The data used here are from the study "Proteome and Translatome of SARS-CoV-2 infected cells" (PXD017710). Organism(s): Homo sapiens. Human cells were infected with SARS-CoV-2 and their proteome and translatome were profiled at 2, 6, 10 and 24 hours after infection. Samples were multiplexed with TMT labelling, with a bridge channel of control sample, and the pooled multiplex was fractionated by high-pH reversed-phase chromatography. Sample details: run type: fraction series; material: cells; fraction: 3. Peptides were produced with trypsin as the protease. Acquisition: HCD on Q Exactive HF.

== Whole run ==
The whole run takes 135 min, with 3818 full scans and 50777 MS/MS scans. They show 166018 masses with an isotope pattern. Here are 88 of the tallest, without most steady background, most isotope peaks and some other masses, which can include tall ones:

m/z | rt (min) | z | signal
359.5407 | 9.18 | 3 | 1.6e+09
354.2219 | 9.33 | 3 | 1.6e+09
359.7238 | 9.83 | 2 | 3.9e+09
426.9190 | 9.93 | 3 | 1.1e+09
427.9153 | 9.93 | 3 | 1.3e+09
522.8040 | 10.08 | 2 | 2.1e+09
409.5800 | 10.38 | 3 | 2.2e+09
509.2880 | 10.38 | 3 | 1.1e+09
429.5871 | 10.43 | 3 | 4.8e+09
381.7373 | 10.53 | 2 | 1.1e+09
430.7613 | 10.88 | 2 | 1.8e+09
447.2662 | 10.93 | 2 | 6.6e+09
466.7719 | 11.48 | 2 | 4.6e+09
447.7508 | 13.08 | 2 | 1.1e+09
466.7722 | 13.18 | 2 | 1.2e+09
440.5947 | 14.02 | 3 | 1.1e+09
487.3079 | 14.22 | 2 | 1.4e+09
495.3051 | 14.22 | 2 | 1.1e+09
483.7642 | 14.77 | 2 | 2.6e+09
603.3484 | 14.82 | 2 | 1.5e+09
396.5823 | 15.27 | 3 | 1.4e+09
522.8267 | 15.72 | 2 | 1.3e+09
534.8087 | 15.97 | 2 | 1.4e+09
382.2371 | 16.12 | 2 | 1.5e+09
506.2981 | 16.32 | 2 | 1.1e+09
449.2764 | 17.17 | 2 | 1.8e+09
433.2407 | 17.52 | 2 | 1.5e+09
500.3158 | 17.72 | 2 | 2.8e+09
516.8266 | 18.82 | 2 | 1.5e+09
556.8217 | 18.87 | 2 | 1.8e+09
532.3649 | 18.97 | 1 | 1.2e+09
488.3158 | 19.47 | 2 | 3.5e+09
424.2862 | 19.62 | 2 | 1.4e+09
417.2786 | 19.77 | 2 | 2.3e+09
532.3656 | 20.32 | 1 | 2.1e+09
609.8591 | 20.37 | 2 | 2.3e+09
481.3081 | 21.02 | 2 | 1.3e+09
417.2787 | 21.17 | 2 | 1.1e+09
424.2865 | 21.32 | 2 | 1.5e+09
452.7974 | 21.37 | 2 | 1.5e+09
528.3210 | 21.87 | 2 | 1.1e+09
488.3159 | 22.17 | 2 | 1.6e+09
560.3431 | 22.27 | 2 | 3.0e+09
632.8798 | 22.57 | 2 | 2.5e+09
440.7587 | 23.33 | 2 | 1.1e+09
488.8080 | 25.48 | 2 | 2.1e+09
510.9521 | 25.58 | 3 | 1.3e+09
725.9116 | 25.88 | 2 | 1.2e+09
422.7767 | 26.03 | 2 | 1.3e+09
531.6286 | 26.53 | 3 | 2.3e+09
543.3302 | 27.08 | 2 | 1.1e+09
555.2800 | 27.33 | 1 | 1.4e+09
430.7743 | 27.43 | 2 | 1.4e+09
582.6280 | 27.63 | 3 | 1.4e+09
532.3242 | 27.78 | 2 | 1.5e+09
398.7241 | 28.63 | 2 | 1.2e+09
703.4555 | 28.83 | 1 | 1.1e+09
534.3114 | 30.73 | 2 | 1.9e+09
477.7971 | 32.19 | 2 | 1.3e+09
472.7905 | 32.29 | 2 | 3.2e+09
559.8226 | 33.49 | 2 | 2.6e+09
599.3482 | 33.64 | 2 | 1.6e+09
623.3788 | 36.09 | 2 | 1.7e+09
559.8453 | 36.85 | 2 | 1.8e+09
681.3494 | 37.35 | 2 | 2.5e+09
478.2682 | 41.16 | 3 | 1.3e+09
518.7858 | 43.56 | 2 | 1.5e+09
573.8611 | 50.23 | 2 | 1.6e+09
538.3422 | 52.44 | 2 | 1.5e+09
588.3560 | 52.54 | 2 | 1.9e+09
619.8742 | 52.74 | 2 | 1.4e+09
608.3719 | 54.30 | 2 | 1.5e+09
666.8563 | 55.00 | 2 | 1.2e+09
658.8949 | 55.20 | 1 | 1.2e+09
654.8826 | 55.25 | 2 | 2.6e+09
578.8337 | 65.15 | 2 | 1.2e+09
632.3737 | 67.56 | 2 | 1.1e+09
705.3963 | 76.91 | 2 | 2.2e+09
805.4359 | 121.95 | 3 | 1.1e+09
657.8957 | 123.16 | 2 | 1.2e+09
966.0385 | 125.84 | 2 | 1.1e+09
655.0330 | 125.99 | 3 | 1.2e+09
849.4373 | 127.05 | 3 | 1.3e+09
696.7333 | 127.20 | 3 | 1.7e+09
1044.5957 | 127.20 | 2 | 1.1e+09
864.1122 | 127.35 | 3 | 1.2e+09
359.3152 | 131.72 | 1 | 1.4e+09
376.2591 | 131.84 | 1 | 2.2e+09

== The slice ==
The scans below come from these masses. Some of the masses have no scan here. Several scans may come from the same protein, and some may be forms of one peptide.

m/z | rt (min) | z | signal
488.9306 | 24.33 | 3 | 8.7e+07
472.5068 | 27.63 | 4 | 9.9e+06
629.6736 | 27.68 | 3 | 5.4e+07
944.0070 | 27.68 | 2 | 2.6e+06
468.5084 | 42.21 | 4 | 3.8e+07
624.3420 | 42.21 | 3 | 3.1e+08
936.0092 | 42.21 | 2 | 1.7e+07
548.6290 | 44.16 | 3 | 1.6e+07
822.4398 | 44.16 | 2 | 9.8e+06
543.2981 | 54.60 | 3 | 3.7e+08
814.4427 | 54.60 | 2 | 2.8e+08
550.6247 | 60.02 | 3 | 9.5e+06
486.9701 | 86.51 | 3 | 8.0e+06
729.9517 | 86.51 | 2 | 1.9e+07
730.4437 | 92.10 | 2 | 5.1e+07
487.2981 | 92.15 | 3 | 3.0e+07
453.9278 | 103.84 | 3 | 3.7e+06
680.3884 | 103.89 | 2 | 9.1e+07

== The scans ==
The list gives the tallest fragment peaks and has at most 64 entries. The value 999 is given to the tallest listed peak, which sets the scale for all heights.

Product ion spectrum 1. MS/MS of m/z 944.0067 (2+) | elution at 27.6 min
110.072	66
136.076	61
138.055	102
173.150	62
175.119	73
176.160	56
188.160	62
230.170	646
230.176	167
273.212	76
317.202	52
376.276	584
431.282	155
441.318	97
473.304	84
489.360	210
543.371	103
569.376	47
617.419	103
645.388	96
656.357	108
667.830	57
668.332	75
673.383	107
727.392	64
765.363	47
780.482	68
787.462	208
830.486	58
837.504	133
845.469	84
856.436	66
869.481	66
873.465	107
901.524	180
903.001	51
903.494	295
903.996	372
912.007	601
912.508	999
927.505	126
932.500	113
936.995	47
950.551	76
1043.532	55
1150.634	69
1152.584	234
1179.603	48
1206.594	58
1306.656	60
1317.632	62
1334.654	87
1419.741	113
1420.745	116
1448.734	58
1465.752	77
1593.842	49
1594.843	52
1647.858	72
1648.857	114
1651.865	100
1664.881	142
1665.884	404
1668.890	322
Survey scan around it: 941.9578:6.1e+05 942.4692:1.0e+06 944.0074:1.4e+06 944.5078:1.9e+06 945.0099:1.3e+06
Peak identities:
ion	m/z
imm(Y)	136.076
tag ion	230.170
b1	317.202
y1	376.276
b2	473.304
y2	489.360
y3	617.419
a4	645.388
b4-NH3	656.357
b4	673.383
b5-NH3	727.392
y4	780.482
a6	845.469
b6-NH3	856.436
b6	873.465
precursor-CH4SO 2+	912.007
precursor-CH4SO 2+ 13C	912.508
y6-CH4SO	950.551
b8-CH4SO	1043.532
y8-CH4SO	1150.634
b9-CH4SO	1206.594
b10-CH4SO	1334.654
First choice: [TMT6plex]-SRAEAESM[Oxidation]YQIK[TMT6plex]
Certainty: 0.99
Other contenders: -

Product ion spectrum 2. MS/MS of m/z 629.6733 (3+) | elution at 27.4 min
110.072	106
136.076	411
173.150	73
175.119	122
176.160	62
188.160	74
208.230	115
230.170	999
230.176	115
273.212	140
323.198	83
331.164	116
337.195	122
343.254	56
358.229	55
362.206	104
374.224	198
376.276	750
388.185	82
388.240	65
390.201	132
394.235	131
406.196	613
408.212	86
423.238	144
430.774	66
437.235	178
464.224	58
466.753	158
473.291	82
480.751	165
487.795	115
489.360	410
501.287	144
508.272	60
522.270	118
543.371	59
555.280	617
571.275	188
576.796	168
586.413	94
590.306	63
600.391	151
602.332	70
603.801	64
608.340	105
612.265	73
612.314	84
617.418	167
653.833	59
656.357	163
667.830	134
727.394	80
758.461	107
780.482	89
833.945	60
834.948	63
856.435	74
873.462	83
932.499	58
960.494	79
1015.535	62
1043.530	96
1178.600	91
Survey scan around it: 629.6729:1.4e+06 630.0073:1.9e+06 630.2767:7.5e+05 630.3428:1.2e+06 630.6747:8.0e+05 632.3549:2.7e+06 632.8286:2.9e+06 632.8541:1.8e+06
The same neutral mass as scan 1, at another charge and at about the same time. Recurring here: that scan's b6, y1, y2, y3 and y4.
Peak identities:
ion	m/z
imm(Y)	136.076
tag ion	230.170
b4 2+	337.195
y1	376.276
b6 2+	437.235
b7 2+	480.751
y2	489.360
y3-NH3	600.391
precursor-CH4SO 3+	608.340
y3	617.418
b4-NH3	656.357
b5-NH3	727.394
y4	780.482
b6-NH3	856.435
b6	873.462
a7	932.499
b7	960.494
b8-CH4SO	1043.530
First choice: [TMT6plex]-SRAEAESM[Oxidation]YQIK[TMT6plex]
Certainty: 0.98
Other contenders: -

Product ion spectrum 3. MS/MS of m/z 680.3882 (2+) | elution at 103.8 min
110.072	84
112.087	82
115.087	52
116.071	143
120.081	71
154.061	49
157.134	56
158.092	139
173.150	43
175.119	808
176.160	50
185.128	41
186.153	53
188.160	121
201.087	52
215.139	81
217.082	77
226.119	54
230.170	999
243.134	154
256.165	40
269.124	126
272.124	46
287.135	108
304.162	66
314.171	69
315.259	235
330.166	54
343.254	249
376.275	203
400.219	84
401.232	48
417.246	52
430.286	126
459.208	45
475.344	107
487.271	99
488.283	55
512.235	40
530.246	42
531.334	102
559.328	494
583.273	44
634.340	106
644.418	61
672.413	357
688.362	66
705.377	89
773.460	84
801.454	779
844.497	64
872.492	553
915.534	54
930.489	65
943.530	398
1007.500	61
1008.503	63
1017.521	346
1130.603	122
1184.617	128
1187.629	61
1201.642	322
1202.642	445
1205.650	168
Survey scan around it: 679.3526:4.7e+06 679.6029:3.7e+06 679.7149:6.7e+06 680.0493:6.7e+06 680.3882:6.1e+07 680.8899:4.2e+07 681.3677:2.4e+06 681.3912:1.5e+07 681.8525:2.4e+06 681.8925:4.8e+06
Peak identities:
ion	m/z
imm(R-NH3)	112.087
internal AL-CO	157.134
y1-NH3	158.092
y1	175.119
internal AL	185.128
internal EA	201.087
internal EL-CO	215.139
internal SE	217.082
tag ion	230.170
internal EL	243.134
internal AAL	256.165
internal EAA	272.124
y2-NH3	287.135
y2	304.162
internal LEA	314.171
a1	315.259
internal SEL	330.166
b1	343.254
y3-NH3	400.219
y3	417.246
b2	430.286
internal SELE	459.208
y4	488.283
a3	531.334
b3	559.328
a4	644.418
b4	672.413
y6	688.362
a5	773.460
b5	801.454
a6	844.497
b6	872.492
a7	915.534
y8	930.489
b7	943.530
y9	1017.521
First choice: [TMT6plex]-LSELEAALQ[Deamidated]R
Certainty: 0.99
Other contenders: -

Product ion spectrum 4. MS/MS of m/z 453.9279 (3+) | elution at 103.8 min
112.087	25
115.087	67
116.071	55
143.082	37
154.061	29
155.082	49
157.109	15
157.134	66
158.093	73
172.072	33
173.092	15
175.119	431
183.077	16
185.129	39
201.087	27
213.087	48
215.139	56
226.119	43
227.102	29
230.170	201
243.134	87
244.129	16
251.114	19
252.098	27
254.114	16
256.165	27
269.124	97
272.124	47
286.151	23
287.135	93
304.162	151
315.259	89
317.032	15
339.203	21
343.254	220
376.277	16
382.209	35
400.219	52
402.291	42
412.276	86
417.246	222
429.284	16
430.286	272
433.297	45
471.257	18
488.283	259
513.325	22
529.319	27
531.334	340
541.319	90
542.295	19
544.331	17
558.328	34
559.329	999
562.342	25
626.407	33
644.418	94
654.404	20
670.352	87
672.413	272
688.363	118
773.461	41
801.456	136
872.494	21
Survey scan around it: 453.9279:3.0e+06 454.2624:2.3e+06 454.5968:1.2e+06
Same neutral mass as scan 3, in a different charge state and at about the same time. Recurring here: that scan's b4, b5, b6, y1, y2, y3, y4 and y6.
Peak identities:
ion	m/z
imm(R-NH3)	112.087
internal AA-CO	115.087
internal AA	143.082
y1-H2O	157.109
internal AL-CO	157.134
y1-NH3	158.093
internal EA-CO	173.092
y1	175.119
internal EA-H2O	183.077
internal AL	185.129
internal EA	201.087
internal EL-CO	215.139
tag ion	230.170
internal EL	243.134
internal EAA-H2O	254.114
internal AAL	256.165
internal EAA	272.124
y2-H2O	286.151
y2-NH3	287.135
y2	304.162
a1	315.259
b1	343.254
y3-NH3	400.219
a2	402.291
b2-H2O	412.276
y3	417.246
b2	430.286
y4-NH3	471.257
y4	488.283
a3	531.334
b3-H2O	541.319
y5-NH3	542.295
b3	559.329
a4	644.418
b4-H2O	654.404
y6-H2O	670.352
b4	672.413
y6	688.363
a5	773.461
b5	801.456
b6	872.494
First choice: [TMT6plex]-LSELEAALQ[Deamidated]R
Certainty: 0.99
Other contenders: -

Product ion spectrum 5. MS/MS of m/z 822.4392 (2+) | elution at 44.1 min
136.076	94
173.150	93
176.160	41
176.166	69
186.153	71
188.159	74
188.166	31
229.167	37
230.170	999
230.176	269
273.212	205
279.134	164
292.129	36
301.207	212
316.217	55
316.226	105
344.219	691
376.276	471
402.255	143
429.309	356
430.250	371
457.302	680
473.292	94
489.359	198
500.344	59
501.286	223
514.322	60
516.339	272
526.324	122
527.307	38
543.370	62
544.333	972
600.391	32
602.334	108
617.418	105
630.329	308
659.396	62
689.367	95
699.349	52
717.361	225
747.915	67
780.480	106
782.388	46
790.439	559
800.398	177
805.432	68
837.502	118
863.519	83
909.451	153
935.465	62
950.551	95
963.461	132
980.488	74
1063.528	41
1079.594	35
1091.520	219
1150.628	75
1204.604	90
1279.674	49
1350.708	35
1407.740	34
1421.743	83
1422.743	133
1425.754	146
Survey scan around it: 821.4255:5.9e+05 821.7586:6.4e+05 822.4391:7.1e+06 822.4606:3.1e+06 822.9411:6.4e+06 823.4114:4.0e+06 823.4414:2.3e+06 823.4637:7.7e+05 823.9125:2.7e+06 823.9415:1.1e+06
Relative to scan 2, this peptide measures about 243.13 Da lighter. The peaks in common include scan 2's y1, y2, y3 and y4. Moved by the same mass: scan 2's b6 to 630.329 (b4 here), b7 to 717.361 (b5 here).
Peak identities:
ion	m/z
imm(Y)	136.076
tag ion	230.170
a1	273.212
b1	301.207
y1	376.276
a2	402.255
b2	430.250
a3	473.292
y2	489.359
b3	501.286
y3-NH3	600.391
a4	602.334
y3	617.418
b4	630.329
a5	689.367
b5-H2O	699.349
b5	717.361
y4	780.480
precursor-CH4SO 2+	790.439
b6-CH4SO	800.398
y5-CH4SO	863.519
y6-CH4SO	950.551
b7-CH4SO	963.461
y7-CH4SO	1079.594
b8-CH4SO	1091.520
y8-CH4SO	1150.628
b9-CH4SO	1204.604
y9-CH4SO	1279.674
First choice: [TMT6plex]-AEAESM[Oxidation]YQIK[TMT6plex]
Certainty: 0.99
Other contenders: -

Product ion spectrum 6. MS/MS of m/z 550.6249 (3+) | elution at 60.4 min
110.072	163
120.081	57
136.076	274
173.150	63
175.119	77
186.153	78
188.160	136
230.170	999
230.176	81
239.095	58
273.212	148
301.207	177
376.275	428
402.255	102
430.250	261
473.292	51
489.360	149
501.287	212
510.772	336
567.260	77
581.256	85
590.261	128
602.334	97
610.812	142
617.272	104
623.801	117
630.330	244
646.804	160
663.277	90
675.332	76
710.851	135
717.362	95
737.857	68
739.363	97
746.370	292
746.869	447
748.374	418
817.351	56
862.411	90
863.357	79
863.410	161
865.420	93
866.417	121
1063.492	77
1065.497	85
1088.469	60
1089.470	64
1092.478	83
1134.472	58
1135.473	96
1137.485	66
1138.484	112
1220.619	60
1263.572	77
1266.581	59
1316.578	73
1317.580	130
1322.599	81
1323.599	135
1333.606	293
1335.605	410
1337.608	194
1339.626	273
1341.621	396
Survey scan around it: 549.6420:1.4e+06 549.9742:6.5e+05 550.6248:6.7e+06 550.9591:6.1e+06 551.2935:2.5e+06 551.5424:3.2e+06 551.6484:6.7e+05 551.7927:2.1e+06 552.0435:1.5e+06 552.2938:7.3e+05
Peak identities: -
First choice: none found

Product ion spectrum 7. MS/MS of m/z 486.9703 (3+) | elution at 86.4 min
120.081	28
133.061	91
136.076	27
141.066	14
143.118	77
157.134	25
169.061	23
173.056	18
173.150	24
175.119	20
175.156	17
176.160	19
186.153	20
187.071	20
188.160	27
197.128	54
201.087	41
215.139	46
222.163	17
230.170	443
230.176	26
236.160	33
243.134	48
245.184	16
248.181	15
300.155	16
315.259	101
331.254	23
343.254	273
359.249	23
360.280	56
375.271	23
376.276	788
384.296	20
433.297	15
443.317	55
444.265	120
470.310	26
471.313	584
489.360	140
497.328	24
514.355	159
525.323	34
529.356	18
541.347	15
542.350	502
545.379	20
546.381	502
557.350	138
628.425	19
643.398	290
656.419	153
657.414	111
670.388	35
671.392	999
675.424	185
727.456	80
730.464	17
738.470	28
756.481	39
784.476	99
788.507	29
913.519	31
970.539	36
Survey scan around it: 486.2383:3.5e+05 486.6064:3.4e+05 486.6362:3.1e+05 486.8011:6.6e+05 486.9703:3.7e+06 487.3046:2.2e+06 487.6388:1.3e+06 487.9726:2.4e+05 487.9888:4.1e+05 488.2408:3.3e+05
Peak identities:
ion	m/z
internal EG-H2O	169.061
internal EG	187.071
internal AE	201.087
internal EI-CO	215.139
tag ion	230.170
internal EI	243.134
y2 2+	245.184
internal IEG	300.155
a1	315.259
b1	343.254
y1-NH3	359.249
y1	376.276
a2	443.317
b2	471.313
y2	489.360
a3	514.355
b3-NH3	525.323
y3-NH3	529.356
b3	542.350
y3	546.381
a4	643.398
y4-H2O	657.414
b4	671.392
y4	675.424
a5	756.481
b5	784.476
y5	788.507
b6	913.519
b7	970.539
First choice: [TMT6plex]-LQAEIEGLK[TMT6plex]
Certainty: 0.99
Other contenders: -

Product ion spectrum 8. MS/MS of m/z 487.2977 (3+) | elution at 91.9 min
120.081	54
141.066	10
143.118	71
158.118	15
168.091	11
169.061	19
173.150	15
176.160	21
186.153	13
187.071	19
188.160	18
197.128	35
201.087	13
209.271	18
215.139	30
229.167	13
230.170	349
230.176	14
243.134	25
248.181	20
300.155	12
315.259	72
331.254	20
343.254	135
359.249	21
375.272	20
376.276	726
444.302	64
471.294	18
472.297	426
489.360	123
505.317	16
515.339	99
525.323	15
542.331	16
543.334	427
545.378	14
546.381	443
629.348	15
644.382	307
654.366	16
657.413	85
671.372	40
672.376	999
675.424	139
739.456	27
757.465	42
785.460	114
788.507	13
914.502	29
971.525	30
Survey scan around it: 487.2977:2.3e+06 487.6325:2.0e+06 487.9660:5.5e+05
Relative to scan 7, this peptide measures about 0.98 Da heavier. Shared peaks include that scan's b1, y1, y2, y3, y4 and y5. Shifted by that mass: that scan's b2 to 472.297, b3 to 543.334, b4 to 672.376, b5 to 785.460, b6 to 914.502.
Peak identities:
ion	m/z
internal EG-H2O	169.061
internal EG	187.071
internal Q[Deamidated]A	201.087
internal EI-CO	215.139
tag ion	230.170
internal EI	243.134
internal IEG	300.155
a1	315.259
b1	343.254
y1-NH3	359.249
y1	376.276
a2	444.302
b2	472.297
y2	489.360
a3	515.339
b3-H2O	525.323
b3	543.334
y3	546.381
a4	644.382
b4-H2O	654.366
y4-H2O	657.413
b4	672.376
y4	675.424
a5	757.465
b5	785.460
y5	788.507
b6	914.502
b7	971.525
First choice: [TMT6plex]-LQ[Deamidated]AEIEGLK[TMT6plex]
Certainty: 0.99
Other contenders: -

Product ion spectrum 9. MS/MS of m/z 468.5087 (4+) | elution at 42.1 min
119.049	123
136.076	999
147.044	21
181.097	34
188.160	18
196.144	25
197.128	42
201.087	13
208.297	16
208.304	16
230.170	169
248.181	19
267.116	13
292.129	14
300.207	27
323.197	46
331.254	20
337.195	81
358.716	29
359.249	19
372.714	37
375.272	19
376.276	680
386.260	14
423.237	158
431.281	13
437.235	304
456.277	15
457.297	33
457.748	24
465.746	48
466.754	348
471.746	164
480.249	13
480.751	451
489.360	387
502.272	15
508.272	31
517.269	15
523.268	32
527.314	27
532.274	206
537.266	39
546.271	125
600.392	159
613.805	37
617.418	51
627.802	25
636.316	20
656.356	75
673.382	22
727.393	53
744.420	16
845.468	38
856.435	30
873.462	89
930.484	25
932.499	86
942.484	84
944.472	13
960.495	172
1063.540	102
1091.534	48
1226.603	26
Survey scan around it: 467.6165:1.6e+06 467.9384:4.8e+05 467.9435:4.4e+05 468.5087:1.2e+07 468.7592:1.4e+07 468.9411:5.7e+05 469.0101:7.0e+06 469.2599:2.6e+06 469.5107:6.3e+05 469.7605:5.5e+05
Against scan 2, this peptide measures about 15.99 Da lighter. The peaks in common include that scan's b4 2+, b6, b6 2+, b7, b7 2+, y1, y2 and y3.
Peak identities:
ion	m/z
imm(Y)	136.076
internal AE	201.087
tag ion	230.170
internal YQ	292.129
b4 2+	337.195
y1-NH3	359.249
b5 2+	372.714
y1	376.276
b6 2+	437.235
b2-NH3	456.277
b7-H2O 2+	471.746
b7 2+	480.751
y2	489.360
b3-NH3	527.314
b8-H2O 2+	537.266
b8 2+	546.271
y3-NH3	600.392
y3	617.418
b9 2+	627.802
b4-NH3	656.356
b4	673.382
b5-NH3	727.393
b5	744.420
a6	845.468
b6-NH3	856.435
b6	873.462
a7	932.499
b7-H2O	942.484
b7	960.495
a8	1063.540
b8	1091.534
First choice: [TMT6plex]-SRAEAESMYQIK[TMT6plex]
Certainty: 0.99
Other contenders: -

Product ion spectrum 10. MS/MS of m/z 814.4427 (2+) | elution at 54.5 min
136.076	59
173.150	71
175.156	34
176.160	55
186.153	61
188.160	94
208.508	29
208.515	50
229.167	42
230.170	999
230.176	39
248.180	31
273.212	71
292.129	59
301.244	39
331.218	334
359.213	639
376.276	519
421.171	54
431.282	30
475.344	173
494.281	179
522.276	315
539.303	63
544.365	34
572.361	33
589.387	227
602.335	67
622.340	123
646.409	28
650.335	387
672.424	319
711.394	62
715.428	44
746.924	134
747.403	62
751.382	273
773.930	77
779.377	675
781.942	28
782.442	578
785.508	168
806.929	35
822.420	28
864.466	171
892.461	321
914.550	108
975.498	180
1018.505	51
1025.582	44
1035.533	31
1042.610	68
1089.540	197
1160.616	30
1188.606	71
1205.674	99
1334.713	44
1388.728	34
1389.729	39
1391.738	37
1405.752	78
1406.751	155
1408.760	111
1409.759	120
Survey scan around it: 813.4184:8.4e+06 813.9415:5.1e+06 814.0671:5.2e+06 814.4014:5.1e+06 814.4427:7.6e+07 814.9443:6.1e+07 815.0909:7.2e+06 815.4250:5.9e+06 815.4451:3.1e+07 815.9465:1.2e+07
Peak identities:
ion	m/z
imm(Y)	136.076
tag ion	230.170
internal YQ	292.129
a1	331.218
b1	359.213
y1	376.276
internal YQE	421.171
y2	475.344
a2	494.281
b2	522.276
y3-NH3	572.361
y3	589.387
a3	622.340
b3	650.335
y4-CH4SO	672.424
a4	751.382
b4	779.377
precursor-CH4SO 2+	782.442
y5-CH4SO	785.508
a5	864.466
b5	892.461
y6-CH4SO	914.550
b6-CH4SO	975.498
y7-CH4SO	1042.610
b7-CH4SO	1089.540
b8-CH4SO	1188.606
y8-CH4SO	1205.674
First choice: [TMT6plex]-EYQELM[Oxidation]NVK[TMT6plex]
Certainty: 0.99
Other contenders: -

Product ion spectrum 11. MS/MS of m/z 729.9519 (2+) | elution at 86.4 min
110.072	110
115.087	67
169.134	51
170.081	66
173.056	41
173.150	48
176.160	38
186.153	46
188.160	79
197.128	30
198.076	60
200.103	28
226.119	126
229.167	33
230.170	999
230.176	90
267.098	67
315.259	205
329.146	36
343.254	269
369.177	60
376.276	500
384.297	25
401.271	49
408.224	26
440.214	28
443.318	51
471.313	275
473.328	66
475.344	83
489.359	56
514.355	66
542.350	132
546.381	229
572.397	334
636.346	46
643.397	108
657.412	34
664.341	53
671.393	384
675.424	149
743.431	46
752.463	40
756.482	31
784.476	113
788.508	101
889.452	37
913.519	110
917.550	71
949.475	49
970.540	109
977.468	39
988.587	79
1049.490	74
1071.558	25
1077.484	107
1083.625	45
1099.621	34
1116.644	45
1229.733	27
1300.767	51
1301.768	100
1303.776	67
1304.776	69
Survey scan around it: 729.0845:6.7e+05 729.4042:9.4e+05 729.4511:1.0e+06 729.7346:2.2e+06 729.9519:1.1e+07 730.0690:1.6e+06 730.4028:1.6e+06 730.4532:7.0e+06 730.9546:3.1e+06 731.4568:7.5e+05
Same neutral mass as scan 7, at another charge and at about the same time. The peaks in common include scan 7's b5, b6, b7, y1, y2, y3, y4 and y5.
Peak identities:
ion	m/z
internal QA	200.103
tag ion	230.170
a1	315.259
internal QAE	329.146
b1	343.254
y1	376.276
a2	443.318
b2	471.313
y2	489.359
a3	514.355
b3	542.350
y3	546.381
a4	643.397
y4-H2O	657.412
b4	671.393
y4	675.424
a5	756.482
b5	784.476
y5	788.508
b6	913.519
y6	917.550
b7	970.540
y7	988.587
b8	1083.625
y8-NH3	1099.621
y8	1116.644
First choice: [TMT6plex]-LQAEIEGLK[TMT6plex]
Certainty: 0.99
Other contenders: -

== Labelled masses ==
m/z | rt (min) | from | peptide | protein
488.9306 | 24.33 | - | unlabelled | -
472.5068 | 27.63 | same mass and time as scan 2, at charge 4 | [TMT6plex]-SRAEAESM[Oxidation]YQIK[TMT6plex] | KRT8 (or a close relative)
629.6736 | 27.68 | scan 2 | [TMT6plex]-SRAEAESM[Oxidation]YQIK[TMT6plex] | KRT8 (or a close relative)
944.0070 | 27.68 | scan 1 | [TMT6plex]-SRAEAESM[Oxidation]YQIK[TMT6plex] | KRT8 (or a close relative)
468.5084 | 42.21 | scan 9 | [TMT6plex]-SRAEAESMYQIK[TMT6plex] | KRT8 (or a close relative)
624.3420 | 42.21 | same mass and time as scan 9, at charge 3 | [TMT6plex]-SRAEAESMYQIK[TMT6plex] | KRT8 (or a close relative)
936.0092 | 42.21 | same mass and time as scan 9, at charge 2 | [TMT6plex]-SRAEAESMYQIK[TMT6plex] | KRT8 (or a close relative)
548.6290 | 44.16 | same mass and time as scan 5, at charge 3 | [TMT6plex]-AEAESM[Oxidation]YQIK[TMT6plex] | KRT8 (or a close relative)
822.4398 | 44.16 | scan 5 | [TMT6plex]-AEAESM[Oxidation]YQIK[TMT6plex] | KRT8 (or a close relative)
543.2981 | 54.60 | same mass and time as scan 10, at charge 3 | [TMT6plex]-EYQELM[Oxidation]NVK[TMT6plex] | KRT8 (or a close relative)
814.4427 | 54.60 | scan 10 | [TMT6plex]-EYQELM[Oxidation]NVK[TMT6plex] | KRT8 (or a close relative)
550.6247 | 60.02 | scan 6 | unlabelled | -
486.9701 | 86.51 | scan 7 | [TMT6plex]-LQAEIEGLK[TMT6plex] | KRT8 (or a close relative)
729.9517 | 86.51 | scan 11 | [TMT6plex]-LQAEIEGLK[TMT6plex] | KRT8 (or a close relative)
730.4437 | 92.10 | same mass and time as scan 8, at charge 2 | [TMT6plex]-LQ[Deamidated]AEIEGLK[TMT6plex] | KRT8 (or a close relative)
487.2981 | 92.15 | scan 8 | [TMT6plex]-LQ[Deamidated]AEIEGLK[TMT6plex] | KRT8 (or a close relative)
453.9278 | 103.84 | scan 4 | [TMT6plex]-LSELEAALQ[Deamidated]R | KRT8 (or a close relative)
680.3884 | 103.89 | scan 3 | [TMT6plex]-LSELEAALQ[Deamidated]R | KRT8 (or a close relative)

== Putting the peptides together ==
- Scans 1, 2, 3, 4, 5, 7, 8, 9, 10 and 11: 5 peptides of Keratin, type II cytoskeletal 8 (KRT8, P05787). These scans cover residues 274-285, 317-325, 353-362 and 373-381 of its 483 residues. 1 of the peptides could also come from a close relative.